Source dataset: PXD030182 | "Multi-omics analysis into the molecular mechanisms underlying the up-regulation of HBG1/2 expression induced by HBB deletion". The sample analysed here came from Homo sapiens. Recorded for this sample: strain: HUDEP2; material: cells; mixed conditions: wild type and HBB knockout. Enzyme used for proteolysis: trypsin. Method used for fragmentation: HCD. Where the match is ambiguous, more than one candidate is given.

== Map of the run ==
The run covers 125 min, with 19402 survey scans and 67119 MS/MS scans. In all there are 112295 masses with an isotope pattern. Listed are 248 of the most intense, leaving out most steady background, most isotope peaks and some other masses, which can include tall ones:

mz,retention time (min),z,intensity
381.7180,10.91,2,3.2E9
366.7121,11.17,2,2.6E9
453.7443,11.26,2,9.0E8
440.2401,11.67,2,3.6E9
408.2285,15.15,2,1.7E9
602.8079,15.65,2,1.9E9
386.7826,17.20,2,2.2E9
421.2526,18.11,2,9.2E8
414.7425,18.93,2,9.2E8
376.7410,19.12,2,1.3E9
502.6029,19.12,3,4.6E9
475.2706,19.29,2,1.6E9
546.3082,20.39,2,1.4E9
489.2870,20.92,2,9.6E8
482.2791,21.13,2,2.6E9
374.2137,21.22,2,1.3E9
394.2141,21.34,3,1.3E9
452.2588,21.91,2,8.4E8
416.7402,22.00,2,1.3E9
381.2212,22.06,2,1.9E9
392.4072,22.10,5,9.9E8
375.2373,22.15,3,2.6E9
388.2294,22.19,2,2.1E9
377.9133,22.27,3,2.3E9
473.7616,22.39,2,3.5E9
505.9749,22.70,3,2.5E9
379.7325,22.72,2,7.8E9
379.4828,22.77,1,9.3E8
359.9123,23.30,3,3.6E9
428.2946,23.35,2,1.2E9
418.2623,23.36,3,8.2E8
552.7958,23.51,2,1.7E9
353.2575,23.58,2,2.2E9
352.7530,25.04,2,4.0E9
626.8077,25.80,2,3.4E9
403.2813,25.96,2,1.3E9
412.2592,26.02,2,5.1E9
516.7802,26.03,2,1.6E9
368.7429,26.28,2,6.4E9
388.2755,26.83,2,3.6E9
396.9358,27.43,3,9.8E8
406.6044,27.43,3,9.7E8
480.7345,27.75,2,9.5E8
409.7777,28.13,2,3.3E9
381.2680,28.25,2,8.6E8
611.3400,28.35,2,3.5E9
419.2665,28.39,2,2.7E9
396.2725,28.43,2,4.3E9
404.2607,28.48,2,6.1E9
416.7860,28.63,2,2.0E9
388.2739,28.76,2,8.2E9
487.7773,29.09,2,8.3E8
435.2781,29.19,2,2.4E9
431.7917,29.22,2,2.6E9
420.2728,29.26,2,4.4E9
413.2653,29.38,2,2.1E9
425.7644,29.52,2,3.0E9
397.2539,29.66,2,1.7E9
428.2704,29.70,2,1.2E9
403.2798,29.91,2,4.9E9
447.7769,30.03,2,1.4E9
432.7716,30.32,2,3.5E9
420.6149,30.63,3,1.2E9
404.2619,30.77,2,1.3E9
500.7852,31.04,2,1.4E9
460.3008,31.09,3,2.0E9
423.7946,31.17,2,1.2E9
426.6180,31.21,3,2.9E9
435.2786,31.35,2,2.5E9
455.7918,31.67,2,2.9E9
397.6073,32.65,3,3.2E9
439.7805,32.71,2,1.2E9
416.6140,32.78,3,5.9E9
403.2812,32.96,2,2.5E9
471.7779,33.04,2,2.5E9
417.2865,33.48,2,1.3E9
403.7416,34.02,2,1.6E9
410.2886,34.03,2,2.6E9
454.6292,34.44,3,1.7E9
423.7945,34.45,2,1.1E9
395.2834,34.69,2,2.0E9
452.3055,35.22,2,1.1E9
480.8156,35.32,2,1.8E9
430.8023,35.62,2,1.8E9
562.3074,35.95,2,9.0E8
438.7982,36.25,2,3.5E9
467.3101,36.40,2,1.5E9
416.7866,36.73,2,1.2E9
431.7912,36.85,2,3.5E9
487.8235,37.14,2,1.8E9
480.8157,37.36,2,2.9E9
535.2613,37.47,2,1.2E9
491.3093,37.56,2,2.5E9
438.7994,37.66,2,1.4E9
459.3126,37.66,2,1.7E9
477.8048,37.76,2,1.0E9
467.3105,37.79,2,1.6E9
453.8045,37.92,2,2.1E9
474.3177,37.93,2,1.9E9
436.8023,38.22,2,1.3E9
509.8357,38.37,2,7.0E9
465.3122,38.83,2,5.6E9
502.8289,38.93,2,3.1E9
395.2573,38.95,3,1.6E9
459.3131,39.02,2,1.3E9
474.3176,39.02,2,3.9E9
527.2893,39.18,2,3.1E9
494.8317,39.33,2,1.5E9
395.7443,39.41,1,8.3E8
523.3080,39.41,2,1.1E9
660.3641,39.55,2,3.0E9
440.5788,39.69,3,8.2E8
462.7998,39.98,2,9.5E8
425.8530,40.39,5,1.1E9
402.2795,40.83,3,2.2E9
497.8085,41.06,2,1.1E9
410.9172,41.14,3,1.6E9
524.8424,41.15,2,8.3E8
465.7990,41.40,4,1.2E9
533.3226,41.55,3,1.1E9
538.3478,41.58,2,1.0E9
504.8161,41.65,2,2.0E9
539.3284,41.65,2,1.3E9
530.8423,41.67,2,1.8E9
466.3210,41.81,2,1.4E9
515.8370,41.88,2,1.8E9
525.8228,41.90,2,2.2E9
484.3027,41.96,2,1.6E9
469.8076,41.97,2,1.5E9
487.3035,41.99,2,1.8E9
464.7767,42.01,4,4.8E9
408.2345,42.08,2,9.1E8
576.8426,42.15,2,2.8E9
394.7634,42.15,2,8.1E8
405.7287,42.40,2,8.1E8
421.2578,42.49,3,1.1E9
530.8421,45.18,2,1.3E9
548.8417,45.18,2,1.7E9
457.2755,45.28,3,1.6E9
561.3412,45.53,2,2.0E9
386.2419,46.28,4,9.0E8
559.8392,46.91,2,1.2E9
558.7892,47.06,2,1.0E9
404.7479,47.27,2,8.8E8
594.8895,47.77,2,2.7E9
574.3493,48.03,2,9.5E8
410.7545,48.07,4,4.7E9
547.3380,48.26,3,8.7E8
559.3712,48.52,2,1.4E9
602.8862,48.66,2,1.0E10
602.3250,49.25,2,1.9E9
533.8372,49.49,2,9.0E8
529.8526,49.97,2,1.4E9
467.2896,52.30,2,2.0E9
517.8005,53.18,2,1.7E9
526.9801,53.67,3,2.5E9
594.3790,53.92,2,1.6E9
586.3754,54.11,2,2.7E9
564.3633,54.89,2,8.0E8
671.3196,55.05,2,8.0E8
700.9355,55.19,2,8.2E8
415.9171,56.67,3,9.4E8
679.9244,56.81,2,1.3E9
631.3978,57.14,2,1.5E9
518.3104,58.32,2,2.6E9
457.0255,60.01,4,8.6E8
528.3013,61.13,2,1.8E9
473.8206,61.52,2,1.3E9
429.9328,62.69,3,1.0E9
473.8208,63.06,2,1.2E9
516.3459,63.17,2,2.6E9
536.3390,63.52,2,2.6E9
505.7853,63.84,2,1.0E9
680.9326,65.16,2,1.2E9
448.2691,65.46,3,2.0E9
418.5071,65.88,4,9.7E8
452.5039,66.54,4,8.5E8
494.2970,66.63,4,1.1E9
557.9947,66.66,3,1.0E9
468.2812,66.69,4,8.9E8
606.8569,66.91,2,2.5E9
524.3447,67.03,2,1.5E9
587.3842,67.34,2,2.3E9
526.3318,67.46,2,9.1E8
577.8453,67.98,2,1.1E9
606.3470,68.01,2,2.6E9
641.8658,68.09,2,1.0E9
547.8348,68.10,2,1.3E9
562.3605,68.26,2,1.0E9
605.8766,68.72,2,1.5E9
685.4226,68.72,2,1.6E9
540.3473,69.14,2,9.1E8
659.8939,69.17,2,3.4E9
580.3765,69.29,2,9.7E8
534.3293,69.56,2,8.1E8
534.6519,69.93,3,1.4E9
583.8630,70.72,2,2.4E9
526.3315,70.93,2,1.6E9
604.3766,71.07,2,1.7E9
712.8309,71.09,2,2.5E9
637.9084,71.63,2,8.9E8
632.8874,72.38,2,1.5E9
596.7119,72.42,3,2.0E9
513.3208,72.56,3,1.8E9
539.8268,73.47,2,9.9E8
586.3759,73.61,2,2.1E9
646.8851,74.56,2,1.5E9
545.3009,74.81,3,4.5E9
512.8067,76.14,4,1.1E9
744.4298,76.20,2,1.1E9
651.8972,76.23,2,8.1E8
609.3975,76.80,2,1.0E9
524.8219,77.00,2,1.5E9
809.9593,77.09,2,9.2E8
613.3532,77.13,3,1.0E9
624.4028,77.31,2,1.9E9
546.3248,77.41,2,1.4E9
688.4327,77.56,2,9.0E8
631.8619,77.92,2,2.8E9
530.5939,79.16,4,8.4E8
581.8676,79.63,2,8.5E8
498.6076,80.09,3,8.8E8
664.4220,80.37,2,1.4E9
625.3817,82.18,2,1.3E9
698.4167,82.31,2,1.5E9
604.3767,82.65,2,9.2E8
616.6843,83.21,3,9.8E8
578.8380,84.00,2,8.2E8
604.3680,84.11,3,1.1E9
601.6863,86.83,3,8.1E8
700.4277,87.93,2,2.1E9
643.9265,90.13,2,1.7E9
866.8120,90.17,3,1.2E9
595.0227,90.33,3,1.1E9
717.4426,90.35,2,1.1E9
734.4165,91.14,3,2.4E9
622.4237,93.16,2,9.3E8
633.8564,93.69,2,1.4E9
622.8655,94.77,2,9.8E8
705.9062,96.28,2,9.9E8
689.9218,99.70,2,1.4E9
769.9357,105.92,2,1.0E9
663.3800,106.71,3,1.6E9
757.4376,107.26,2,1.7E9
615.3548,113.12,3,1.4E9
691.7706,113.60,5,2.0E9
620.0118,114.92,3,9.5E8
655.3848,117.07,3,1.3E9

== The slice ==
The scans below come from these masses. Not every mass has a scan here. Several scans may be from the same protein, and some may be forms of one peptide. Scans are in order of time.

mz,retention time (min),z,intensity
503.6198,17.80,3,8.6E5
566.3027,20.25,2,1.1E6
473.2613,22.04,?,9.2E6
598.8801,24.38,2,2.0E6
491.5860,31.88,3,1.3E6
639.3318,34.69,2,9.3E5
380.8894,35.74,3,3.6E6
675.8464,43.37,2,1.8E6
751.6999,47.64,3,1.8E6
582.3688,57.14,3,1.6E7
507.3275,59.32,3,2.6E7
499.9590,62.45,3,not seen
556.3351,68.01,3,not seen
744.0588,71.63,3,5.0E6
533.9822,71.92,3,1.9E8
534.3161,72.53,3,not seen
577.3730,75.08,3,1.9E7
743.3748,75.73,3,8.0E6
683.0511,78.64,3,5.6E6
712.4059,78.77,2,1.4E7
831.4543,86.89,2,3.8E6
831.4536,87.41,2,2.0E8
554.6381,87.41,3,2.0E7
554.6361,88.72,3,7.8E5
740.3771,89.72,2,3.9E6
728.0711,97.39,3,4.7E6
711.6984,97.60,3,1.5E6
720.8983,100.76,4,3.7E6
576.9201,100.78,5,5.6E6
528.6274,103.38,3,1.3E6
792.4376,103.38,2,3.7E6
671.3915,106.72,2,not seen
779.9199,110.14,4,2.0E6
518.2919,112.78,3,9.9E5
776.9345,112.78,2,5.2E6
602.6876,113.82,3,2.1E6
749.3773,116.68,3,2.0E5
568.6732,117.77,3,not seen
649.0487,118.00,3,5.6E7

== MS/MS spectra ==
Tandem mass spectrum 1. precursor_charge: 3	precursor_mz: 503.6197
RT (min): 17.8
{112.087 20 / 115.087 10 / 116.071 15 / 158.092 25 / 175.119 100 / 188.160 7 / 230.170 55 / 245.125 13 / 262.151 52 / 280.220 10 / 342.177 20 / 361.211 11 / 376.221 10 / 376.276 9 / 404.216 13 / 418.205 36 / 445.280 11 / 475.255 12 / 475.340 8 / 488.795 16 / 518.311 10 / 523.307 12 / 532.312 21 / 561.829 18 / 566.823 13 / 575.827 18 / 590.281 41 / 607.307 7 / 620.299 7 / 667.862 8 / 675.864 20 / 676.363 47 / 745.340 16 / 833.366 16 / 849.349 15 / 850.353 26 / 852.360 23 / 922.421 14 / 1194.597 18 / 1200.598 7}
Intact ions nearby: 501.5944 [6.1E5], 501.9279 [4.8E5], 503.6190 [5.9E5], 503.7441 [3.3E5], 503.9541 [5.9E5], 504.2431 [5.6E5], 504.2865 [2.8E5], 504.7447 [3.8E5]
Top candidate: (tmt)-K(tmt)GGSTSSSPSR
Confidence: 0.99
Source protein: Delta(14)-sterol reductase LBR (LBR, Q14739)
Peak identities: imm R-NH3 at 112.09, y1-NH3 at 158.09, y1 at 175.12, cleaved tag at 230.17, y2-NH3 at 245.13, y2 at 262.15, y3-NH3 at 342.18, b5²⁺ at 445.28, b6²⁺ at 488.80, b7-H2O²⁺ at 523.31, b7²⁺ at 532.31, b8-H2O²⁺ at 566.82, b8²⁺ at 575.83, y6 at 620.30, y10 at 922.42

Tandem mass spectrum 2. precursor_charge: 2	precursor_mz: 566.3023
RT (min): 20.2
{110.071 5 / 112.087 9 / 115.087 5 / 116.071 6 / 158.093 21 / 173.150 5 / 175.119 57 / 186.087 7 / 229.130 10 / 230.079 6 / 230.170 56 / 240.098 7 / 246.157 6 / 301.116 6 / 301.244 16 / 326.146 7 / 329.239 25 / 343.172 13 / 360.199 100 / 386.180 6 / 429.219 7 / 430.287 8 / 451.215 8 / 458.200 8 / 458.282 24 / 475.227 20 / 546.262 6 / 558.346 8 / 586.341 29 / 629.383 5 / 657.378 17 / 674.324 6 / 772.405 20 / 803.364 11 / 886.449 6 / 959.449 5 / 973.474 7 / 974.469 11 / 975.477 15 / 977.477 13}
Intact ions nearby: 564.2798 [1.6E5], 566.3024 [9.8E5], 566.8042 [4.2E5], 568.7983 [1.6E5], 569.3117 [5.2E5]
Top candidate: (tmt)-VEQAN(deam)NAR
Confidence: 0.99
Source protein: Unconventional myosin-VI (MYO6, Q9UM54)
Peak identities: imm R-NH3 at 112.09, y1-NH3 at 158.09, y1 at 175.12, int(NA) at 186.09, y2-NH3 at 229.13, int(N(deam)N) at 230.08, cleaved tag at 230.17, y2 at 246.16, int(AN(deam)N) at 301.12, a1 at 301.24, b1 at 329.24, y3-NH3 at 343.17, y3 at 360.20, a2 at 430.29, y4-NH3 at 458.20, b2 at 458.28, y4 at 475.23, y5 at 546.26, a3 at 558.35, b3 at 586.34, a4 at 629.38, b4 at 657.38, y6 at 674.32, b5 at 772.41, y7 at 803.36, b6 at 886.45

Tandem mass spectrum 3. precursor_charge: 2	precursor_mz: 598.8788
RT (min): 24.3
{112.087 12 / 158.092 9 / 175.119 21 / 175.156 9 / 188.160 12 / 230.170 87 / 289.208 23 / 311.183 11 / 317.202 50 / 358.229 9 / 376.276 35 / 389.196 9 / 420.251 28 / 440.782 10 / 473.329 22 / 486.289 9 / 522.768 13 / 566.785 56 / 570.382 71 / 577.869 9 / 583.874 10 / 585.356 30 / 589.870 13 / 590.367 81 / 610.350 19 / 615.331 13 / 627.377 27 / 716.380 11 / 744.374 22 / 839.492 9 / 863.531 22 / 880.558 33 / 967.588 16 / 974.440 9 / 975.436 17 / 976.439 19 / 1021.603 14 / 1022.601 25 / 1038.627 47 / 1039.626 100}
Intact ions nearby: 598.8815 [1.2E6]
Top candidate: (tmt)-SPGRPPK(tmt)
Confidence: 0.98
Source protein: Delta(14)-sterol reductase LBR (LBR, Q14739)
Peak identities: imm R-NH3 at 112.09, cleaved tag at 230.17, a1 at 289.21, int(PGR) at 311.18, b1 at 317.20, y1 at 376.28, y6²⁺ at 440.78, y2 at 473.33, y3 at 570.38, p-H2O²⁺ at 589.87, p-NH3²⁺ at 590.37, b4-NH3 at 610.35, b4 at 627.38, y6-NH3 at 863.53, y6 at 880.56

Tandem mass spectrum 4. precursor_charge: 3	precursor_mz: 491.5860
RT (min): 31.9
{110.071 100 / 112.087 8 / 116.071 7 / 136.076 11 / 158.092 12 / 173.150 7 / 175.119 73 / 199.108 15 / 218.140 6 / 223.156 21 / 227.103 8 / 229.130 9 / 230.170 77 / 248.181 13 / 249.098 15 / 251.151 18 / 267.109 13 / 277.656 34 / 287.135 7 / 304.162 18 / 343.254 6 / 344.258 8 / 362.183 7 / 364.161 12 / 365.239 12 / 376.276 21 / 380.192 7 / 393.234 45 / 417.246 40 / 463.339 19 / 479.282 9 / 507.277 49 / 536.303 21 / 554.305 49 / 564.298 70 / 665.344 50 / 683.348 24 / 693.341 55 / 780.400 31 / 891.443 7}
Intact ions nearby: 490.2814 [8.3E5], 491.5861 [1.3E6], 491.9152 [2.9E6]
Top candidate: (tmt)-YNGEPEHIER
Confidence: 0.90
Source protein: Delta(14)-sterol reductase LBR (LBR, Q14739)
Peak identities: imm H at 110.07, imm R-NH3 at 112.09, imm Y at 136.08, y1-NH3 at 158.09, y1 at 175.12, int(EP-CO) at 199.11, int(HI-CO) at 223.16, int(EP) at 227.10, cleaved tag at 230.17, int(EH-H2O) at 249.10, int(HI) at 251.15, int(EH) at 267.11, y4²⁺ at 277.66, y2-NH3 at 287.14, y2 at 304.16, int(EHI-H2O) at 362.18, int(PEH) at 364.16, a1 at 365.24, int(EHI) at 380.19, b1 at 393.23, y3 at 417.25, a2 at 479.28, b2 at 507.28, a3 at 536.30, y4 at 554.31, b3 at 564.30, a4 at 665.34, y5 at 683.35, b4 at 693.34, y6 at 780.40

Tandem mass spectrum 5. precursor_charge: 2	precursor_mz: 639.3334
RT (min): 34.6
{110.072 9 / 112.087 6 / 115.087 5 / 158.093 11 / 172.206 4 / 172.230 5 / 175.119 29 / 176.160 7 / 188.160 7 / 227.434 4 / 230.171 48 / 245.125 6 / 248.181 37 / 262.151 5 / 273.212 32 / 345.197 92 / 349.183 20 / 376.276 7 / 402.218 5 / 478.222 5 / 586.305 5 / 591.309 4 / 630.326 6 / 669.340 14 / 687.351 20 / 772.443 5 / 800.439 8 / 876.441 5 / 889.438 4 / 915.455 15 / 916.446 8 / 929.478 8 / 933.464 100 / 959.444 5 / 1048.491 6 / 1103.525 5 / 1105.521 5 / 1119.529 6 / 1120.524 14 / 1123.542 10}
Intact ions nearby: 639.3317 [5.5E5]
Top candidate: (tmt)-N(deam)GPSTLESSR
Confidence: 0.99
Source protein: Cell cycle checkpoint protein RAD17 (RAD17, O75943)
Peak identities: imm R-NH3 at 112.09, y1-NH3 at 158.09, y1 at 175.12, cleaved tag at 230.17, y2-NH3 at 245.13, y2 at 262.15, b1 at 345.20, y3 at 349.18, b2 at 402.22, y4 at 478.22, b4 at 586.31, y5 at 591.31, p-H2O²⁺ at 630.33, b5-H2O at 669.34, b5 at 687.35, a6 at 772.44, b6 at 800.44, y8 at 876.44, y9-H2O at 915.46, y9-NH3 at 916.45, b7 at 929.48, y9 at 933.46

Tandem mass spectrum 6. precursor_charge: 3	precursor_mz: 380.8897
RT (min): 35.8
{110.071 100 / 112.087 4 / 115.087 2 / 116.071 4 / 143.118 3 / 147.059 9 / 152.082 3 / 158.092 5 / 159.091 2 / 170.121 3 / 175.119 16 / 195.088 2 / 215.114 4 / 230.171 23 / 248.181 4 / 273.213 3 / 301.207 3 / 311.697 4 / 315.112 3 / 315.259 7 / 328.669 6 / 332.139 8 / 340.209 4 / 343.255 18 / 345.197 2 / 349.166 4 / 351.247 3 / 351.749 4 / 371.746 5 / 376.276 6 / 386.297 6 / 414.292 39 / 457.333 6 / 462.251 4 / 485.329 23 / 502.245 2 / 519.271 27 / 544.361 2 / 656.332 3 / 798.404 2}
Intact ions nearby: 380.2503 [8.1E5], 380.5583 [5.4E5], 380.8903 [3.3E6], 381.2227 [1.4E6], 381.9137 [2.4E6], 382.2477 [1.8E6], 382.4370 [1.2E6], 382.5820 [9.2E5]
Top candidate: [+229.1629]-IAAHGLC[+71.0371]R
Confidence: 0.90
Source protein: Protein FAM91A1 (FAM91A1, Q658Y4)
Peak identities: imm H at 110.07, imm R-NH3 at 112.09, y1-NH3 at 158.09, y1 at 175.12, int(HG) at 195.09, cleaved tag at 230.17, b4²⁺ at 311.70, a1 at 315.26, y5²⁺ at 328.67, y2-NH3 at 332.14, b5²⁺ at 340.21, b1 at 343.26, y2 at 349.17, a2 at 386.30, b2 at 414.29, a3 at 457.33, y3 at 462.25, b3 at 485.33, y4-NH3 at 502.25, y4 at 519.27, y5 at 656.33, y7 at 798.40

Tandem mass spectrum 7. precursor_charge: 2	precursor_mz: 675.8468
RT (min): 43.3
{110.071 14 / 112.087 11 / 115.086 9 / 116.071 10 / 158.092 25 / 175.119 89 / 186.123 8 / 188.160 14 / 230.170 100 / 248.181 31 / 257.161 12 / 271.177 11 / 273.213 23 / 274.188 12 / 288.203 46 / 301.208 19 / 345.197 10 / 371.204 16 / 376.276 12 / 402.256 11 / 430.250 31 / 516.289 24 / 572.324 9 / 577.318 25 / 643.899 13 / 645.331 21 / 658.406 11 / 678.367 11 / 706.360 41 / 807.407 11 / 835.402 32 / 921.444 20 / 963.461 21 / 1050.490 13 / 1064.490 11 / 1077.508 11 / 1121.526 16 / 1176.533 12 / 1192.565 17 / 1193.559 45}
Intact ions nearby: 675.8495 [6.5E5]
Top candidate: (tmt)-AEFEEQNVR
Confidence: 0.99
Source protein: CGG triplet repeat-binding protein 1 (CGGBP1, Q9UFW8)
Peak identities: imm R-NH3 at 112.09, y1-NH3 at 158.09, y1 at 175.12, cleaved tag at 230.17, y2-NH3 at 257.16, a1 at 273.21, y2 at 274.19, b1 at 301.21, y3-NH3 at 371.20, a2 at 402.26, b2 at 430.25, y4 at 516.29, b3 at 577.32, y5 at 645.33, a4 at 678.37, b4 at 706.36, a5 at 807.41, b5 at 835.40, y7 at 921.44, b6 at 963.46, y8 at 1050.49, b7 at 1077.51

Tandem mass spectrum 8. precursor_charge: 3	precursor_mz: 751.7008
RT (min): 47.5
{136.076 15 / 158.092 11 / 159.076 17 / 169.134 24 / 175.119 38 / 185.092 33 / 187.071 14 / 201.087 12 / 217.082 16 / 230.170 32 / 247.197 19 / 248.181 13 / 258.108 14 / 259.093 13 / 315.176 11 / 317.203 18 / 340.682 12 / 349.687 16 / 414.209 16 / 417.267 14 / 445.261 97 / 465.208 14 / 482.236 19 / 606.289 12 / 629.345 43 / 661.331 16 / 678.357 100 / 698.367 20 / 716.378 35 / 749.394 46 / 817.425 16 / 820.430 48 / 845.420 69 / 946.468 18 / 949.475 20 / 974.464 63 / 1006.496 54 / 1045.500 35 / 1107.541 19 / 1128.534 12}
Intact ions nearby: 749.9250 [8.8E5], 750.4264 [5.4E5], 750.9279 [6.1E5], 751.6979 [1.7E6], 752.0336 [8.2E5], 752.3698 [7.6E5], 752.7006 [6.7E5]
Top candidate: (tmt)-SQPSSEEATTGEAAPVSGYR
Confidence: 0.99
Source protein: PAS domain-containing serine/threonine-protein kinase (PASK, Q96RG2)
Peak identities: imm Y at 136.08, y1-NH3 at 158.09, int(TG) at 159.08, y1 at 175.12, int(PS) at 185.09, int(GE) at 187.07, int(EA) at 201.09, int(SE) at 217.08, cleaved tag at 230.17, int(GEA) at 258.11, int(EE) at 259.09, b1 at 317.20, a2 at 417.27, b2 at 445.26, y4-NH3 at 465.21, y4 at 482.24, b4 at 629.35, y6-NH3 at 661.33, y6 at 678.36, b5-H2O at 698.37, b5 at 716.38, y7 at 749.39, a6 at 817.43, y8 at 820.43, b6 at 845.42, a7 at 946.47, y9 at 949.48, b7 at 974.46, y10 at 1006.50, b8 at 1045.50, y11 at 1107.54, b9-H2O at 1128.53

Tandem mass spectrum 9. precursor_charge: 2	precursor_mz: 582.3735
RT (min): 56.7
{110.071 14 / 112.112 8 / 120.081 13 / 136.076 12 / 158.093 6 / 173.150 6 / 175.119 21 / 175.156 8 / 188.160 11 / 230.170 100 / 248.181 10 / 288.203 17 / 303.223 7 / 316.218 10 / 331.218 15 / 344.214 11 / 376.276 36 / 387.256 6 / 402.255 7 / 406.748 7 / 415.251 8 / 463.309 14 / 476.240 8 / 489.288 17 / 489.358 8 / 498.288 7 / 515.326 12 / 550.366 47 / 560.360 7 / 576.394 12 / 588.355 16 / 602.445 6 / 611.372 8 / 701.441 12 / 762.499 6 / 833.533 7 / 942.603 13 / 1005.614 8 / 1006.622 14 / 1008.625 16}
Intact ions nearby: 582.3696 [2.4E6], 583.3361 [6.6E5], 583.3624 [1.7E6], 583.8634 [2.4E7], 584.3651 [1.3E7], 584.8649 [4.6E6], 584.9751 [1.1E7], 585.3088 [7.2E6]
Top candidate: (tmt)-TASVLSK(tmt)
Confidence: 0.99
Source protein: Ribosomal L1 domain-containing protein 1 (RSL1D1, O76021)
Peak identities: cleaved tag at 230.17, a1 at 303.22, b1 at 331.22, y1 at 376.28, b2 at 402.26, y2 at 463.31, b3 at 489.29, a4 at 560.36, y3 at 576.39, b4 at 588.36, b5 at 701.44, y5 at 762.50, y6 at 833.53

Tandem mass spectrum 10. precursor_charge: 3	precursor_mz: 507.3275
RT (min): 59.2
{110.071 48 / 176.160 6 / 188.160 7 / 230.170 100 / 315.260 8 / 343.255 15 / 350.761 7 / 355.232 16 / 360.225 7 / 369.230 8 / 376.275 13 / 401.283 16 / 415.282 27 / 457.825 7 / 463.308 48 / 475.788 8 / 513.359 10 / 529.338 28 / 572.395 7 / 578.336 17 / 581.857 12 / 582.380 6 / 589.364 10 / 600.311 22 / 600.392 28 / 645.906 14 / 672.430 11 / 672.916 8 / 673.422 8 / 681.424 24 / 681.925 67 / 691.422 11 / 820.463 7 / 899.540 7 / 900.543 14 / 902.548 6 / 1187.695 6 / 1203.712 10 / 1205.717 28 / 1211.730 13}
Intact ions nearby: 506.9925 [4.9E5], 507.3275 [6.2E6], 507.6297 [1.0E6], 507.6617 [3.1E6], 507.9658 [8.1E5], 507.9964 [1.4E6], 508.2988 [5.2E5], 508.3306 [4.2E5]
Top candidate: (tmt)-LK(tmt)EIDSK(tmt)
Confidence: 0.99
Source protein: Delta(14)-sterol reductase LBR (LBR, Q14739)
Peak identities: cleaved tag at 230.17, a1 at 315.26, b1 at 343.26, b2²⁺ at 350.76, y1 at 376.28, b3²⁺ at 415.28, y2 at 463.31, b5²⁺ at 529.34, y3 at 578.34, int(K(tmt)EI-H2O) at 582.38, y6²⁺ at 589.36, int(K(tmt)EI) at 600.39, y4 at 691.42, y5 at 820.46

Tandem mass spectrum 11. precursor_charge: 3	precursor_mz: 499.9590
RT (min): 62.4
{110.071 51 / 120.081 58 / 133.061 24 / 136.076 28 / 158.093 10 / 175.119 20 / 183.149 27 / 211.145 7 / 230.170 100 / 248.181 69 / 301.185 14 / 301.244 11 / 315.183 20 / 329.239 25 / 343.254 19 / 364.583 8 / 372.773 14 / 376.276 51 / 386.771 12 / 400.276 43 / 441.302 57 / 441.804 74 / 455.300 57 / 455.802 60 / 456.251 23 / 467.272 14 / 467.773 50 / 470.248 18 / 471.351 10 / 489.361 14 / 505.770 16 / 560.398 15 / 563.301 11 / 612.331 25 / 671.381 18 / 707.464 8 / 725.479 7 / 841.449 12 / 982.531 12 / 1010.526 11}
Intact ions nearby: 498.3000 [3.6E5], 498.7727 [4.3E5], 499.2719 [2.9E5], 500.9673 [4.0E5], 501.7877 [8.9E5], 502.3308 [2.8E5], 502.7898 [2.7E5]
Top candidate: unassigned

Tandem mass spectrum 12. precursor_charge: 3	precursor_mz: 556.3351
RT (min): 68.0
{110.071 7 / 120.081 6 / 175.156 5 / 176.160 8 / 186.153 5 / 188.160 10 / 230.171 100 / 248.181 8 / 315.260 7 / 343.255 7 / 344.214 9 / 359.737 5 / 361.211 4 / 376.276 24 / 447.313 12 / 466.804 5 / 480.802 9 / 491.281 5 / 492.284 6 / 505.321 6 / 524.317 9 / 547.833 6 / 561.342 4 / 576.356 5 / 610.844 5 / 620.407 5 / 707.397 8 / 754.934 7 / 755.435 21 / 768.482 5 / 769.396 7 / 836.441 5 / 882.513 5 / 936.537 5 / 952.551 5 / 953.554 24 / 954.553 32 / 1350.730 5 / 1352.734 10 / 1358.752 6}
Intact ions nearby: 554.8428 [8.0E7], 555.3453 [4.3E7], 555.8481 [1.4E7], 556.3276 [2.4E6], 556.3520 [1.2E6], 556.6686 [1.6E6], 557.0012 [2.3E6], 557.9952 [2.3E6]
Top candidate: (tmt)-MK(tmt)LEMEAK(tmt)
Confidence: 0.99
Source protein: Unconventional myosin-VI (MYO6, Q9UM54)
Peak identities: cleaved tag at 230.17, b2²⁺ at 359.74, b1 at 361.21, y1 at 376.28, y2 at 447.31, b4²⁺ at 480.80, y3 at 576.36, b6²⁺ at 610.84, y4 at 707.40, y5 at 836.44

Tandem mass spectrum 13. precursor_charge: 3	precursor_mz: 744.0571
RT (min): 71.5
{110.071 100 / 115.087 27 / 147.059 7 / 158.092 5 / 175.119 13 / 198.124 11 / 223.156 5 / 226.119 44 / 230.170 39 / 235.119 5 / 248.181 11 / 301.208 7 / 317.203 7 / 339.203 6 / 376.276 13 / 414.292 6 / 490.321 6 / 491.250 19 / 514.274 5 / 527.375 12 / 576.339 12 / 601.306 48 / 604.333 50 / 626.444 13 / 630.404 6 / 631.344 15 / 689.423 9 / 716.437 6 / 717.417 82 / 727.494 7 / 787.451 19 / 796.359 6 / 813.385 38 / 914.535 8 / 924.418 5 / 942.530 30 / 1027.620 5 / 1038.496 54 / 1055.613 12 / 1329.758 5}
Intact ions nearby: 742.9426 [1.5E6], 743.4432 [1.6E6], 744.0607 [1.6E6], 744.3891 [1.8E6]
Top candidate: [+229.1629]-SC[+71.0371]LLPQLHPQPDSGPQGR
Confidence: 0.90
Source protein: Geranylgeranyl transferase type-2 subunit alpha (RABGGTA, Q92696)
Peak identities: imm H at 110.07, y1-NH3 at 158.09, y1 at 175.12, int(PQ-CO) at 198.12, int(PQ) at 226.12, cleaved tag at 230.17, int(HP) at 235.12, b1 at 317.20, int(LPQ) at 339.20, b2 at 491.25, y5 at 514.27, a3 at 576.34, y6 at 601.31, b3 at 604.33, a4 at 689.42, b4 at 717.42, y8-NH3 at 796.36, y8 at 813.39, a6 at 914.54, y9-NH3 at 924.42, b6 at 942.53, a7 at 1027.62, y10 at 1038.50, b7 at 1055.61

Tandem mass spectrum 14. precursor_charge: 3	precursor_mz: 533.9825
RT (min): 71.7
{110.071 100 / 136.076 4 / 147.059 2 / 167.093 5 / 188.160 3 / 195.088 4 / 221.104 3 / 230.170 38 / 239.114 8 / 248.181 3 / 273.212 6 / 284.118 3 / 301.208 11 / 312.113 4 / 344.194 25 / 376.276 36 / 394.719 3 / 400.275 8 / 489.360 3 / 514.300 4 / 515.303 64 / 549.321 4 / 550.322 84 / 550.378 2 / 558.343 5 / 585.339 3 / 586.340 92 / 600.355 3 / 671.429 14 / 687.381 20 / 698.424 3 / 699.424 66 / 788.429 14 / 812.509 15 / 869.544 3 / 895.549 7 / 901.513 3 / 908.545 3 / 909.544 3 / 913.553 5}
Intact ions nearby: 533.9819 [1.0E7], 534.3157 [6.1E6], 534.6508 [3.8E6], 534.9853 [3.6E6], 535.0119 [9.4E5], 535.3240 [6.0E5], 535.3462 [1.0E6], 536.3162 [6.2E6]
Top candidate: [+229.1629]-AVDALLTHC[+71.0371]K[+229.1629]
Confidence: 0.90
Source protein: Ribosomal L1 domain-containing protein 1 (RSL1D1, O76021)
Peak identities: imm H at 110.07, int(TH-H2O) at 221.10, cleaved tag at 230.17, int(TH) at 239.11, a1 at 273.21, int(HC[+71.0371]-CO) at 284.12, b1 at 301.21, int(HC[+71.0371]) at 312.11, y3²⁺ at 344.19, y1 at 376.28, y4²⁺ at 394.72, b2 at 400.28, b3 at 515.30, y2 at 550.32, a4 at 558.34, b4 at 586.34, a5 at 671.43, y3 at 687.38, b5 at 699.42, y4 at 788.43, b6 at 812.51, b7-H2O at 895.55, y5 at 901.51, b7 at 913.55

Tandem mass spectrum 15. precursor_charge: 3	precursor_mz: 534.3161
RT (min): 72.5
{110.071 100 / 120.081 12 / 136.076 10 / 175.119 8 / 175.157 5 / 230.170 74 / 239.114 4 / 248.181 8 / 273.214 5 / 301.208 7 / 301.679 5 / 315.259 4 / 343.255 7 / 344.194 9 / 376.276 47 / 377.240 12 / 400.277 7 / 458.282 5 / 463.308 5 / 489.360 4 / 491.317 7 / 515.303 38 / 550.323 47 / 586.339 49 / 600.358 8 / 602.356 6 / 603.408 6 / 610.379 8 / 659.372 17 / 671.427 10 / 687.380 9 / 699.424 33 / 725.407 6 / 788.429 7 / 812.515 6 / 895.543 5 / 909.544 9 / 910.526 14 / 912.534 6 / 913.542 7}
Top candidate: [+229.1629]-AVDALLTHC[+71.0371]K[+229.1629] picked at isotope +1
Confidence: 0.90
Source protein: Ribosomal L1 domain-containing protein 1 (RSL1D1, O76021)
Peak identities: imm H at 110.07, cleaved tag at 230.17, int(TH) at 239.11, a1 at 273.21, b1 at 301.21, y3²⁺ at 344.19, y1 at 376.28, b2 at 400.28, b3 at 515.30, y2 at 550.32, b4 at 586.34, a5 at 671.43, y3 at 687.38, b5 at 699.42, y4 at 788.43, b6 at 812.52, b7-H2O at 895.54

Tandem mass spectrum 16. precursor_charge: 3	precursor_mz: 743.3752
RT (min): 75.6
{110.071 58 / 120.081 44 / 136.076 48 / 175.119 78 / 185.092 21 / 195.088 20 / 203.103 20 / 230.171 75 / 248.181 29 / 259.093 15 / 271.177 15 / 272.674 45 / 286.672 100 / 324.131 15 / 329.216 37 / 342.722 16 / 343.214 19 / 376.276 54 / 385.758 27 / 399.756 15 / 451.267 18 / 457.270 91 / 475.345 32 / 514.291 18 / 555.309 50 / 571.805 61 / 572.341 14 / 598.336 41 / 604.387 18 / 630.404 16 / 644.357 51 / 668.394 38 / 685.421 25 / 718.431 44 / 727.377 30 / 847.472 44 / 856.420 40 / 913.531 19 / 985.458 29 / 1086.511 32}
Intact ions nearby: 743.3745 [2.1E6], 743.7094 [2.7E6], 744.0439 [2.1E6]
Top candidate: (tmt)-RGEIIDNDTEEEFYLR
Confidence: 0.99
Source protein: Beta-catenin-like protein 1 (CTNNBL1, Q8WYA6)
Peak identities: imm F at 120.08, imm Y at 136.08, y1 at 175.12, cleaved tag at 230.17, int(EE) at 259.09, y2-NH3 at 271.18, b3²⁺ at 286.67, b4²⁺ at 343.21, b5²⁺ at 399.76, y3 at 451.27, b6²⁺ at 457.27, b7²⁺ at 514.29, b3-NH3 at 555.31, b8²⁺ at 571.81, b3 at 572.34, y4 at 598.34, b4-NH3 at 668.39, b4 at 685.42, y5 at 727.38, y6 at 856.42, b6 at 913.53, y7 at 985.46, y8 at 1086.51

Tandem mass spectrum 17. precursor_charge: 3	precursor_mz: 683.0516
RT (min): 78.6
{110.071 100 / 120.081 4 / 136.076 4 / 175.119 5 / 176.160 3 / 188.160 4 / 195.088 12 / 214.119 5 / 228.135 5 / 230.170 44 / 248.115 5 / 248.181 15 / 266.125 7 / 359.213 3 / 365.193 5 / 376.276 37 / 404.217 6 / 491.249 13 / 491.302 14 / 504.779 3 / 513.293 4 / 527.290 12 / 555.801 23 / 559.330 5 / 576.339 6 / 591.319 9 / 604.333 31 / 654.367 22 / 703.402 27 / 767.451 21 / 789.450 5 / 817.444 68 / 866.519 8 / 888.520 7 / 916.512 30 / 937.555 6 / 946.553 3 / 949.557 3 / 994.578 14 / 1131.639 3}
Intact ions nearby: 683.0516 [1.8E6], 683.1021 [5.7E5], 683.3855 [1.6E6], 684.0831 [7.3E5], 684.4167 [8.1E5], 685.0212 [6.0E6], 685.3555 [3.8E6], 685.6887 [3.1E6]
Top candidate: [+229.1629]-C[+71.0371]SLVNVHGAVLYDK[+229.1629]
Confidence: 0.90
Source protein: Interferon-stimulated gene 20 kDa protein (ISG20, Q96AZ6)
Peak identities: imm H at 110.07, imm Y at 136.08, int(HG) at 195.09, int(VN) at 214.12, int(GAV) at 228.14, cleaved tag at 230.17, int(HGA) at 266.13, int(VHGA) at 365.19, y1 at 376.28, b1 at 404.22, b2 at 491.25, y2 at 491.30, b7²⁺ at 527.29, b8²⁺ at 555.80, a3 at 576.34, b9²⁺ at 591.32, b3 at 604.33, y3 at 654.37, b4 at 703.40, y4 at 767.45, a5 at 789.45, b5 at 817.44, y5 at 866.52, a6 at 888.52, b6 at 916.51, y6 at 937.56, y7 at 994.58, y8 at 1131.64

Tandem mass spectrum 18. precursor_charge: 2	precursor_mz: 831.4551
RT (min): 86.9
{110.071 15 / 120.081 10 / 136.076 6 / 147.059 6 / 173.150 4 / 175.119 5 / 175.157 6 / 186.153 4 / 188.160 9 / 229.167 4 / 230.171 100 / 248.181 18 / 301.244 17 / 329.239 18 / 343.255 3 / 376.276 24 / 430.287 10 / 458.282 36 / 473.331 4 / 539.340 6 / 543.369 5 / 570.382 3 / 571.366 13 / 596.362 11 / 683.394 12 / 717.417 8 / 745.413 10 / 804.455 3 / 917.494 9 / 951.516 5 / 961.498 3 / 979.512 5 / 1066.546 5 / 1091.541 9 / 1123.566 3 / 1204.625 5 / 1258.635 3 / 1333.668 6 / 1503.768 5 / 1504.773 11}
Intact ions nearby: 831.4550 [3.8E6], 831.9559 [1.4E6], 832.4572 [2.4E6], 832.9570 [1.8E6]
Top candidate: [+229.1629]-VELC[+71.0371]SFSGYK[+229.1629]
Confidence: 0.90
Source protein: Large ribosomal subunit protein eL24 (RPL24, P83731)
Peak identities: imm F at 120.08, imm Y at 136.08, cleaved tag at 230.17, a1 at 301.24, b1 at 329.24, y1 at 376.28, a2 at 430.29, b2 at 458.28, y2 at 539.34, a3 at 543.37, b3 at 571.37, y3 at 596.36, y4 at 683.39, a4 at 717.42, b4 at 745.41, y6 at 917.49, a6 at 951.52, b6-H2O at 961.50, b6 at 979.51, b7 at 1066.55, y7 at 1091.54, b8 at 1123.57, y8 at 1204.63, y9 at 1333.67

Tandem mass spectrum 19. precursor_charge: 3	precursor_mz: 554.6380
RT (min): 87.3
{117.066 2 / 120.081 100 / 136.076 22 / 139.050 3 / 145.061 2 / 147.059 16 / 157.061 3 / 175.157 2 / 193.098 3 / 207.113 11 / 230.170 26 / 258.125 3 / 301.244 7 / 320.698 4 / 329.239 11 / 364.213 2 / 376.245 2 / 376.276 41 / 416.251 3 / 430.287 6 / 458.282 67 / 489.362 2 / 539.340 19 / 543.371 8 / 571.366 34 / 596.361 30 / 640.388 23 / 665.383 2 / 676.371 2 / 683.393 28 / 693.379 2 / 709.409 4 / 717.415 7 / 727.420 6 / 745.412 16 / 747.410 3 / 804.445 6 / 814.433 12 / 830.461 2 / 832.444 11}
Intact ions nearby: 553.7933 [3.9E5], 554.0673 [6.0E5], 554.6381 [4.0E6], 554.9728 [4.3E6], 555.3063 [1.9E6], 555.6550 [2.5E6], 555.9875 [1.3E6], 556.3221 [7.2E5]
The same neutral mass as scan 18, at another charge and at about the same time. The peaks in common include scan 18's b1, b2, b3, b4, y1, y2, y3 and y4.
Top candidate: [+229.1629]-VELC[+71.0371]SFSGYK[+229.1629]
Confidence: 0.90
Source protein: Large ribosomal subunit protein eL24 (RPL24, P83731)
Peak identities: int(SG-CO) at 117.07, imm F at 120.08, imm Y at 136.08, int(SG) at 145.06, cleaved tag at 230.17, a1 at 301.24, b1 at 329.24, y1 at 376.28, a2 at 430.29, b2 at 458.28, y2 at 539.34, a3 at 543.37, b3 at 571.37, y3 at 596.36, y4-H2O at 665.38, y4 at 683.39, a4 at 717.42, b4 at 745.41, a5 at 804.45, b5-H2O at 814.43, y5 at 830.46, b5 at 832.44

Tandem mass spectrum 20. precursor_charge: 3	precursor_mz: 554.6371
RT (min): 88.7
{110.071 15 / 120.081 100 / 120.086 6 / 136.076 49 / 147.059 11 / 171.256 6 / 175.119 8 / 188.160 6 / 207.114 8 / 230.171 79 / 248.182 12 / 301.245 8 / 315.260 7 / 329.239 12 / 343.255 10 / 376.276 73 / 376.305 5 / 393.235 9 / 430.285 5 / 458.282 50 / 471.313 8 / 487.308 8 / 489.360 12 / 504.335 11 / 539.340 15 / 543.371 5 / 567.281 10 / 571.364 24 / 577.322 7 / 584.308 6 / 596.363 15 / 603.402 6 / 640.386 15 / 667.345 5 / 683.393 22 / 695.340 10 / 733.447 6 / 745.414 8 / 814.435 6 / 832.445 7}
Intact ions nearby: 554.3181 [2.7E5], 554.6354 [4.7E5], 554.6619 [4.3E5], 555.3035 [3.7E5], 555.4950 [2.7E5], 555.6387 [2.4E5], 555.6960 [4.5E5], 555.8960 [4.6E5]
The same precursor as scan 19. The peaks in common include that scan's b2, b3, b4, b5, y1, y2, y3 and y4.
Top candidate: [+229.1629]-VELC[+71.0371]SFSGYK[+229.1629]
Confidence: 0.90
Source protein: Large ribosomal subunit protein eL24 (RPL24, P83731)
Peak identities: imm F at 120.08, imm Y at 136.08, cleaved tag at 230.17, a1 at 301.25, b1 at 329.24, y1 at 376.28, a2 at 430.29, b2 at 458.28, y2 at 539.34, a3 at 543.37, b3 at 571.36, y3 at 596.36, y4 at 683.39, b4 at 745.41, b5-H2O at 814.44, b5 at 832.45

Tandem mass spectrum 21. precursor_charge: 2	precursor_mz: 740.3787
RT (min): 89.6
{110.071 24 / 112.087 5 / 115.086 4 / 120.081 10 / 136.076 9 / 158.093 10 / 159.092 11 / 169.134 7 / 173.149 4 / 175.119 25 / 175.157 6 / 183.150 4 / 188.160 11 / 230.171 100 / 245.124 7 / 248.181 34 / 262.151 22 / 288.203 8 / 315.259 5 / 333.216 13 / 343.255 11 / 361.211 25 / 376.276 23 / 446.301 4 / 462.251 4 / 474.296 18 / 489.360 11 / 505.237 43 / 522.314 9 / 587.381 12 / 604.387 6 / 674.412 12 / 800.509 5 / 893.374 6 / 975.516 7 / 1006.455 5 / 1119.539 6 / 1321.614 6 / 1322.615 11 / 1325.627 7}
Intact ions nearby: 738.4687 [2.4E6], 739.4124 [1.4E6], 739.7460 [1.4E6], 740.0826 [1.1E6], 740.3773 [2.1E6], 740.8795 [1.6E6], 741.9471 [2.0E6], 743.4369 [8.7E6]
Top candidate: (tmt)-MLLSWDGGESR
Confidence: 0.99
Source protein: Protein FAM91A1 (FAM91A1, Q658Y4)
Peak identities: imm R-NH3 at 112.09, y1-NH3 at 158.09, imm W at 159.09, y1 at 175.12, cleaved tag at 230.17, y2-NH3 at 245.12, y2 at 262.15, a1 at 333.22, b1 at 361.21, a2 at 446.30, b2 at 474.30, y5 at 505.24, b3 at 587.38, b4 at 674.41, y8 at 893.37, b6 at 975.52, y9 at 1006.46, y10 at 1119.54

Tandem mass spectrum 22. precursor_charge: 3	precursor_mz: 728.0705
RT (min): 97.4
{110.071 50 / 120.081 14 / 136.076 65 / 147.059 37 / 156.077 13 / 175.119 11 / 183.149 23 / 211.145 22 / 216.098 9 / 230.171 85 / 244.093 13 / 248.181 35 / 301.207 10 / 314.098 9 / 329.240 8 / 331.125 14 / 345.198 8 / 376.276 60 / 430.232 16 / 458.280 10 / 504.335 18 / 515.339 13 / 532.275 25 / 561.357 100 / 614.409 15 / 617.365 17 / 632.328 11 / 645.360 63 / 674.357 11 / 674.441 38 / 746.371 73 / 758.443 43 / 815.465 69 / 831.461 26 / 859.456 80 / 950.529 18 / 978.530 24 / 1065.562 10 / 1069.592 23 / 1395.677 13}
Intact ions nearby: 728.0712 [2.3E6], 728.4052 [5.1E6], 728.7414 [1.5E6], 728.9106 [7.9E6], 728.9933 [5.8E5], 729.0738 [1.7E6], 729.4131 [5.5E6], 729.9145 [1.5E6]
Top candidate: [+229.1629]-AC[+71.0371]GLLGYSSQDLIGQK[+229.1629]
Confidence: 0.90
Source protein: PAS domain-containing serine/threonine-protein kinase (PASK, Q96RG2)
Peak identities: imm Y at 136.08, int(SQ) at 216.10, cleaved tag at 230.17, int(QD) at 244.09, b1 at 301.21, int(SQD) at 331.13, y1 at 376.28, y2 at 504.34, b3 at 532.28, y3 at 561.36, a4 at 617.37, b4 at 645.36, y4 at 674.44, b5 at 758.44, b6 at 815.47, a7 at 950.53, b7 at 978.53, b8 at 1065.56, b11 at 1395.68

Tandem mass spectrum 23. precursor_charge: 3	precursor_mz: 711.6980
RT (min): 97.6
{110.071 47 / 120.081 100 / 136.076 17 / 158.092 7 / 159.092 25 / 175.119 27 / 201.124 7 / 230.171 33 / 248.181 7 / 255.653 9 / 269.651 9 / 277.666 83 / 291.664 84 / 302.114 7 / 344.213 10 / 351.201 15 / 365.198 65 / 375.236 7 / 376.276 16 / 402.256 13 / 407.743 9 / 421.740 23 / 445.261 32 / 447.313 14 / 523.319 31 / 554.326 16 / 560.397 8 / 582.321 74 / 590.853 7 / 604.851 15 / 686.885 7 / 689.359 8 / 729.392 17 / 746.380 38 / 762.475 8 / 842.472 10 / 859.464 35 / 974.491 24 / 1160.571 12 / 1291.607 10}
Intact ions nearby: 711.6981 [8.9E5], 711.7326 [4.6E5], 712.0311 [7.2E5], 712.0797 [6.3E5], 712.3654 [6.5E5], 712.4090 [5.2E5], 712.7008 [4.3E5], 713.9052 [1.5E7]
Top candidate: (tmt)-NTHFLMWDIGGQESLR
Confidence: 0.99
Source protein: ADP-ribosylation factor-like protein 5B (ARL5B, Q96KC2)
Peak identities: imm H at 110.07, imm F at 120.08, y1-NH3 at 158.09, imm W at 159.09, y1 at 175.12, int(SL) at 201.12, cleaved tag at 230.17, b3²⁺ at 291.66, int(WD) at 302.11, b1 at 344.21, b4²⁺ at 365.20, y3 at 375.24, b5²⁺ at 421.74, b2 at 445.26, a3 at 554.33, b3 at 582.32, y6 at 689.36, b4 at 729.39, y7 at 746.38, b5 at 842.47, y8 at 859.46, y9 at 974.49, y10 at 1160.57, y11 at 1291.61

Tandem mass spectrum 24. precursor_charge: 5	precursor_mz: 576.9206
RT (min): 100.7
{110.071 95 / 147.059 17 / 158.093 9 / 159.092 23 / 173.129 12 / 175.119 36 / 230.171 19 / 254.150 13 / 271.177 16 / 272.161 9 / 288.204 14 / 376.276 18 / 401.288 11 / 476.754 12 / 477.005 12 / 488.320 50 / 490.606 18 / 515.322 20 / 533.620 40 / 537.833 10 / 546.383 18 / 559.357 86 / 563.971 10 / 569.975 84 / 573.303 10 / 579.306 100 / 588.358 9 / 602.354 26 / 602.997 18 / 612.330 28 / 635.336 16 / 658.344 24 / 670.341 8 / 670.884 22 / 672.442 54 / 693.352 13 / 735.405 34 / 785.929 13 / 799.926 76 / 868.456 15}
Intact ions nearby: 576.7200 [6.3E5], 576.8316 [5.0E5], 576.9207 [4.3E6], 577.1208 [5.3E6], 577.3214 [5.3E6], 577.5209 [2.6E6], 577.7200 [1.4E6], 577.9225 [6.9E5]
Top candidate: [+229.1629]-VGTTEK[+229.1629]EHEEHVC[+71.0371]SILASLLR
Confidence: 0.90
Source protein: Beta-catenin-like protein 1 (CTNNBL1, Q8WYA6)
Peak identities: imm H at 110.07, y1-NH3 at 158.09, y1 at 175.12, cleaved tag at 230.17, int(LAS-H2O) at 254.15, y2-NH3 at 271.18, int(LAS) at 272.16, y2 at 288.20, y3 at 401.29, y4 at 488.32, b9³⁺ at 490.61, b10³⁺ at 533.62, b6²⁺ at 537.83, y5 at 559.36, b11³⁺ at 579.31, b4 at 588.36, b7²⁺ at 602.35, b12³⁺ at 612.33, b13³⁺ at 670.34, b8²⁺ at 670.88, y6 at 672.44, b9²⁺ at 735.41, b10²⁺ at 799.93, b11²⁺ at 868.46

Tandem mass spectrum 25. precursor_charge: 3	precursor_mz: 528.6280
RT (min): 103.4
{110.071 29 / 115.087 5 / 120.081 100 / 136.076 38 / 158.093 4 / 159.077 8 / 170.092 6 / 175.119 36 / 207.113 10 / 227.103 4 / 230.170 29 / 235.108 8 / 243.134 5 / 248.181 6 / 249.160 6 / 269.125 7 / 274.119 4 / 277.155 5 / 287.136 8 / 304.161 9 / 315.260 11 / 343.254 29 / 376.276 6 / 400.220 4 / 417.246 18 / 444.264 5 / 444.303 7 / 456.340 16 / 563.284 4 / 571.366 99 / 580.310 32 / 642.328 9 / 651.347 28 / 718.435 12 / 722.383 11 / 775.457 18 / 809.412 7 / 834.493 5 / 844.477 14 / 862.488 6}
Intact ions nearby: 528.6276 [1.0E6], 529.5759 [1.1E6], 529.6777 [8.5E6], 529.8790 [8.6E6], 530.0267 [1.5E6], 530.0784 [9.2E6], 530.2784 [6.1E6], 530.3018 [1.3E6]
Top candidate: (tmt)-LIDFGSAAYLER
Confidence: 0.99
Source protein: PAS domain-containing serine/threonine-protein kinase (PASK, Q96RG2)
Peak identities: imm F at 120.08, imm Y at 136.08, y1-NH3 at 158.09, int(SA) at 159.08, y1 at 175.12, int(AY-CO) at 207.11, cleaved tag at 230.17, int(AY) at 235.11, int(LE) at 243.13, int(YL-CO) at 249.16, int(YL) at 277.16, y2-NH3 at 287.14, y2 at 304.16, a1 at 315.26, b1 at 343.25, y3-NH3 at 400.22, y3 at 417.25, b2 at 456.34, y4-NH3 at 563.28, b3 at 571.37, y4 at 580.31, y5 at 651.35, b4 at 718.44, y6 at 722.38, b5 at 775.46, y7 at 809.41, a6 at 834.49, b6-H2O at 844.48, b6 at 862.49

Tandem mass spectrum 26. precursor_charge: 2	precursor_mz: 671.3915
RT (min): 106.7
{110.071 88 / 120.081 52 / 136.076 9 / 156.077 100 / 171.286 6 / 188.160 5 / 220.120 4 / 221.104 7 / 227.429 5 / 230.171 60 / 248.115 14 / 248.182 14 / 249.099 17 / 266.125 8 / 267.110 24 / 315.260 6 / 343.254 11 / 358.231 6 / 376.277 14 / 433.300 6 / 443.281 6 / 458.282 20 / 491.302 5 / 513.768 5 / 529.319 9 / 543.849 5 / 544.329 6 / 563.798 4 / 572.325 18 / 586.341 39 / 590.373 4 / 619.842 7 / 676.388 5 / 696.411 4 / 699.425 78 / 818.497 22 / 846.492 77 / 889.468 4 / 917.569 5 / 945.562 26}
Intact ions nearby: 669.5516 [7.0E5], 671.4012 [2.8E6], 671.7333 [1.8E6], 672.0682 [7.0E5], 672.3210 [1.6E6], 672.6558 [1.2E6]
Top candidate: (tmt)-LDAGLFVLQH
Confidence: 0.99
Source protein: Beta-catenin-like protein 1 (CTNNBL1, Q8WYA6)
Peak identities: imm H at 110.07, imm F at 120.08, y1 at 156.08, cleaved tag at 230.17, y2-H2O at 266.13, y2-NH3 at 267.11, a1 at 315.26, b1 at 343.25, b2 at 458.28, b3 at 529.32, b4 at 586.34, b5 at 699.43, a6 at 818.50, b6 at 846.49, a7 at 917.57, b7 at 945.56

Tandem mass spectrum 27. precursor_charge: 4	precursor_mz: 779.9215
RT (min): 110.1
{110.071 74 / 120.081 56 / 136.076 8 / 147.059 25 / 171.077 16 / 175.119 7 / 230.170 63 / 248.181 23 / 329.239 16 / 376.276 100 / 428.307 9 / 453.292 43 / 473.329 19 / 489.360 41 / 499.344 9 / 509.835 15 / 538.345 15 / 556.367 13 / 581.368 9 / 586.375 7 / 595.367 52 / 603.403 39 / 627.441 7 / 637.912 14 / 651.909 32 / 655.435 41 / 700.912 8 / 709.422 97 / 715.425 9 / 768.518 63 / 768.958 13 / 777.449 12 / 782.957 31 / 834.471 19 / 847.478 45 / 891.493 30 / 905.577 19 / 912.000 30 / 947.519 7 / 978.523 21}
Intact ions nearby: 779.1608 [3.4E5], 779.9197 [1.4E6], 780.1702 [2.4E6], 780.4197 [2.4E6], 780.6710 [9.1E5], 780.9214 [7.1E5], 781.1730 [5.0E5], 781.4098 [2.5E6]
Top candidate: [+229.1629]-VVAGVLHLGNIDFEEAGSTSGGC[+71.0371]NLK[+229.1629]
Confidence: 0.90
Source protein: Unconventional myosin-VI (MYO6, Q9UM54)
Peak identities: imm H at 110.07, imm F at 120.08, cleaved tag at 230.17, b1 at 329.24, y1 at 376.28, b2 at 428.31, b7²⁺ at 453.29, y2 at 489.36, b3 at 499.34, b8²⁺ at 509.84, b9²⁺ at 538.35, b4 at 556.37, y3-NH3 at 586.38, b10²⁺ at 595.37, y3 at 603.40, a5 at 627.44, b11²⁺ at 651.91, b5 at 655.44, b12-NH3²⁺ at 700.91, b12²⁺ at 709.42, b6 at 768.52, y4 at 777.45, b13²⁺ at 782.96, y5 at 834.47, b14²⁺ at 847.48, y6 at 891.49, b7 at 905.58, b15²⁺ at 912.00, b16²⁺ at 947.52, y7 at 978.52

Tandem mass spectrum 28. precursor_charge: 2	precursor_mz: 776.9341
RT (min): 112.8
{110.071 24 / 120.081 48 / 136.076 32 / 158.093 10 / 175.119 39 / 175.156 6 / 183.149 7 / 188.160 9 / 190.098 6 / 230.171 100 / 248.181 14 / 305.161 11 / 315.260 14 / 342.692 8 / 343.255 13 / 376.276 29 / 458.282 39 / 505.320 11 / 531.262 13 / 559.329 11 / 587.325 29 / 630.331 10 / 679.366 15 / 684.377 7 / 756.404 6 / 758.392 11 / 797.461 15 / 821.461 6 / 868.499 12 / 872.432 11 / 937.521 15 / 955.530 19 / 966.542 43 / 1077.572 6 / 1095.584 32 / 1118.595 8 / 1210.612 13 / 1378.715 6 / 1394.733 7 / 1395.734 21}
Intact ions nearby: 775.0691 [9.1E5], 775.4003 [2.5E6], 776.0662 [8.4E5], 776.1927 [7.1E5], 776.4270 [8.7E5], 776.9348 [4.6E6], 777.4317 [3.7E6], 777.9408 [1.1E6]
Top candidate: (tmt)-LDEPLASYIFR
Confidence: 0.99
Source protein: PAS domain-containing serine/threonine-protein kinase (PASK, Q96RG2)
Peak identities: imm F at 120.08, imm Y at 136.08, y1-NH3 at 158.09, y1 at 175.12, cleaved tag at 230.17, y2-NH3 at 305.16, a1 at 315.26, b1 at 343.26, b2 at 458.28, a3 at 559.33, b3 at 587.33, b4 at 684.38, y6 at 756.40, b5 at 797.46, b6 at 868.50, b7-H2O at 937.52, b7 at 955.53, y8 at 966.54, y9-H2O at 1077.57, y9 at 1095.58, b8 at 1118.60, y10 at 1210.61

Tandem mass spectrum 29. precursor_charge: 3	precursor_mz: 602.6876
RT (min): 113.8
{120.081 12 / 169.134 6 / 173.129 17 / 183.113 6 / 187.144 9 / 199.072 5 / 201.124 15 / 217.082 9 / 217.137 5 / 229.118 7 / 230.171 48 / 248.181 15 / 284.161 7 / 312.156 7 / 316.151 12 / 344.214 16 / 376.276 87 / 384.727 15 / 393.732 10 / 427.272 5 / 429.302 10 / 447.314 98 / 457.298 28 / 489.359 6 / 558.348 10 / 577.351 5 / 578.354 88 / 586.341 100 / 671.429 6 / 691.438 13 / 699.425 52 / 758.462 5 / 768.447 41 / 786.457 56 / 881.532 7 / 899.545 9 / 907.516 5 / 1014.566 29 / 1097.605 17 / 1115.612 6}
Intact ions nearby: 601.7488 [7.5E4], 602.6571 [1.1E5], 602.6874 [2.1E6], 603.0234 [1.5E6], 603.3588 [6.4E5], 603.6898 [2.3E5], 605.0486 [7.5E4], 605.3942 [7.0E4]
Top candidate: (tmt)-NLEISIDTLMAK(tmt)
Confidence: 0.99
Source protein: Unconventional myosin-VI (MYO6, Q9UM54)
Peak identities: int(IS-CO) at 173.13, int(IS-H2O) at 183.11, int(DT-H2O) at 199.07, int(IS) at 201.12, int(DT) at 217.08, int(ID) at 229.12, cleaved tag at 230.17, int(SID) at 316.15, b1 at 344.21, y1 at 376.28, a2 at 429.30, y2 at 447.31, b2 at 457.30, a3 at 558.35, y3 at 578.35, b3 at 586.34, a4 at 671.43, y4 at 691.44, b4 at 699.43, a5 at 758.46, b5-H2O at 768.45, b5 at 786.46, b6-H2O at 881.53, b6 at 899.55, y6 at 907.52, b7 at 1014.57, b8-H2O at 1097.61, b8 at 1115.61

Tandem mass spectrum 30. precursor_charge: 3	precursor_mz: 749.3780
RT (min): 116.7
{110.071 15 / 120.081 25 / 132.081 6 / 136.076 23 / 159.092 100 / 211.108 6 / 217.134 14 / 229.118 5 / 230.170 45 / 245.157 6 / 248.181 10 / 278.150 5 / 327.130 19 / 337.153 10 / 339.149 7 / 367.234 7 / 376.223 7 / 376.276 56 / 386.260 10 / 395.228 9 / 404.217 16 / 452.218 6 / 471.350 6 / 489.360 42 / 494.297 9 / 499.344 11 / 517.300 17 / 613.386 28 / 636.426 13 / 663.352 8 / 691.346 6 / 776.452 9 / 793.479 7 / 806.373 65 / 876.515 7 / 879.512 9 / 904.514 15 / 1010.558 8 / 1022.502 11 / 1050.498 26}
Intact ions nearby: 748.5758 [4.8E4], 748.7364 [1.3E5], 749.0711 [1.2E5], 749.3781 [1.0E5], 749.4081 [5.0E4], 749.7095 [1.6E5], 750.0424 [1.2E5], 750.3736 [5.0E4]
Top candidate: [+229.1629]-C[+71.0371]IC[+71.0371]DPFWMENFIK[+229.1629]
Confidence: 0.90
Source protein: Dyslexia-associated protein KIAA0319-like protein (KIAA0319L, Q8IZA0)
Peak identities: imm F at 120.08, imm W at 159.09, cleaved tag at 230.17, a1 at 376.22, y1 at 376.28, b1 at 404.22, y2-H2O at 471.35, y2 at 489.36, b2 at 517.30, y3 at 636.43, a3 at 663.35, b3 at 691.35, b4 at 806.37, y5 at 879.51, y6 at 1010.56, a6 at 1022.50, b6 at 1050.50

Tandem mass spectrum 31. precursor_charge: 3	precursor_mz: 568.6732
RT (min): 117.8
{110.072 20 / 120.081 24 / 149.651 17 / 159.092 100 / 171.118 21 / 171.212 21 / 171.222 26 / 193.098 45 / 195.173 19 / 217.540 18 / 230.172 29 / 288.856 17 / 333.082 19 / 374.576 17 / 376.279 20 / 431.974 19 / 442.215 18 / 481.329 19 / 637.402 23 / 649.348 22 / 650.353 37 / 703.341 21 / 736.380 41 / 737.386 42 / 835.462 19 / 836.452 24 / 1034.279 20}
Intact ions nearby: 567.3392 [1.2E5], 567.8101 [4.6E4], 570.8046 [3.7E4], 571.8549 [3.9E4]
Top candidate: unknown

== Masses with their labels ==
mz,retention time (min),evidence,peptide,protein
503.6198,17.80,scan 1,(tmt)-K(tmt)GGSTSSSPSR,LBR
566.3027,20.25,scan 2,(tmt)-VEQAN(deam)NAR,MYO6
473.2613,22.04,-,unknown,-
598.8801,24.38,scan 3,(tmt)-SPGRPPK(tmt),LBR
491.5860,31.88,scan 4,(tmt)-YNGEPEHIER,LBR
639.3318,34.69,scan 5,(tmt)-N(deam)GPSTLESSR,RAD17
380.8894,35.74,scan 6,[+229.1629]-IAAHGLC[+71.0371]R,FAM91A1
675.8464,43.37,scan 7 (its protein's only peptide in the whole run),(tmt)-AEFEEQNVR,CGGBP1 (rests on one peptide)
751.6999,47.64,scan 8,(tmt)-SQPSSEEATTGEAAPVSGYR,PASK
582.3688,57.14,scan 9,(tmt)-TASVLSK(tmt),RSL1D1
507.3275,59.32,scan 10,(tmt)-LK(tmt)EIDSK(tmt),LBR
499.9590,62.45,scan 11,unknown,-
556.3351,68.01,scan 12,(tmt)-MK(tmt)LEMEAK(tmt),MYO6
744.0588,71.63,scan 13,[+229.1629]-SC[+71.0371]LLPQLHPQPDSGPQGR,RABGGTA
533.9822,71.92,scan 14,[+229.1629]-AVDALLTHC[+71.0371]K[+229.1629],RSL1D1
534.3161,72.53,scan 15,[+229.1629]-AVDALLTHC[+71.0371]K[+229.1629] picked at isotope +1,RSL1D1
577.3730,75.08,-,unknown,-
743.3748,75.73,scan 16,(tmt)-RGEIIDNDTEEEFYLR,CTNNBL1
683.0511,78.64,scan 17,[+229.1629]-C[+71.0371]SLVNVHGAVLYDK[+229.1629],ISG20
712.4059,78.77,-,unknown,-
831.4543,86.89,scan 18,[+229.1629]-VELC[+71.0371]SFSGYK[+229.1629],RPL24
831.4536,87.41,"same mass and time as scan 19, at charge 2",[+229.1629]-VELC[+71.0371]SFSGYK[+229.1629],RPL24
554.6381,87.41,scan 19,[+229.1629]-VELC[+71.0371]SFSGYK[+229.1629],RPL24
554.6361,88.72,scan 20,[+229.1629]-VELC[+71.0371]SFSGYK[+229.1629],RPL24
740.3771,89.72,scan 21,(tmt)-MLLSWDGGESR,FAM91A1
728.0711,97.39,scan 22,[+229.1629]-AC[+71.0371]GLLGYSSQDLIGQK[+229.1629],PASK
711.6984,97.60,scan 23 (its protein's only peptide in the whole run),(tmt)-NTHFLMWDIGGQESLR,ARL5B (rests on one peptide)
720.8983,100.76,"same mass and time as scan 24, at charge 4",[+229.1629]-VGTTEK[+229.1629]EHEEHVC[+71.0371]SILASLLR,CTNNBL1
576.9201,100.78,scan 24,[+229.1629]-VGTTEK[+229.1629]EHEEHVC[+71.0371]SILASLLR,CTNNBL1
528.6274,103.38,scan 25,(tmt)-LIDFGSAAYLER,PASK
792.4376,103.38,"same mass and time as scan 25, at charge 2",(tmt)-LIDFGSAAYLER,PASK
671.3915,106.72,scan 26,(tmt)-LDAGLFVLQH,CTNNBL1
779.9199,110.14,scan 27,[+229.1629]-VVAGVLHLGNIDFEEAGSTSGGC[+71.0371]NLK[+229.1629],MYO6
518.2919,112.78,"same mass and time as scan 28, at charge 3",(tmt)-LDEPLASYIFR,PASK
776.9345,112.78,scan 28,(tmt)-LDEPLASYIFR,PASK
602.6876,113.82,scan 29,(tmt)-NLEISIDTLMAK(tmt),MYO6
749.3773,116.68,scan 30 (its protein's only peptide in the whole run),[+229.1629]-C[+71.0371]IC[+71.0371]DPFWMENFIK[+229.1629],KIAA0319L (rests on one peptide)
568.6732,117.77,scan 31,unknown,-
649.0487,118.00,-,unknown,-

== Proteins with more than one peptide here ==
- Scans 1, 3, 4 and 10: 4 peptides of Delta(14)-sterol reductase LBR (LBR, Q14739). These scans cover residues 64-74, 86-92, 132-141 and 177-183 of its 615 residues.
- Scans 2, 12, 27 and 29: 4 peptides of Unconventional myosin-VI (MYO6, Q9UM54). These scans cover residues 340-365, 413-420, 873-884 and 956-963 of its 1294 residues.
- Scans 6 and 21: 2 peptides of Protein FAM91A1 (FAM91A1, Q658Y4). These scans cover residues 329-339 and 744-751 of its 838 residues.
- Scans 8, 22, 25 and 28: 4 peptides of PAS domain-containing serine/threonine-protein kinase (PASK, Q96RG2). These scans cover residues 151-166, 317-336, 1100-1110 and 1144-1155 of its 1323 residues.
- Scans 9, 14 and 15: 2 peptides of Ribosomal L1 domain-containing protein 1 (RSL1D1, O76021). These scans cover residues 39-48 and 312-318 of its 490 residues.
- Scans 16, 24 and 26: 3 peptides of Beta-catenin-like protein 1 (CTNNBL1, Q8WYA6). These scans cover residues 396-416, 469-484 and 486-495 of its 563 residues.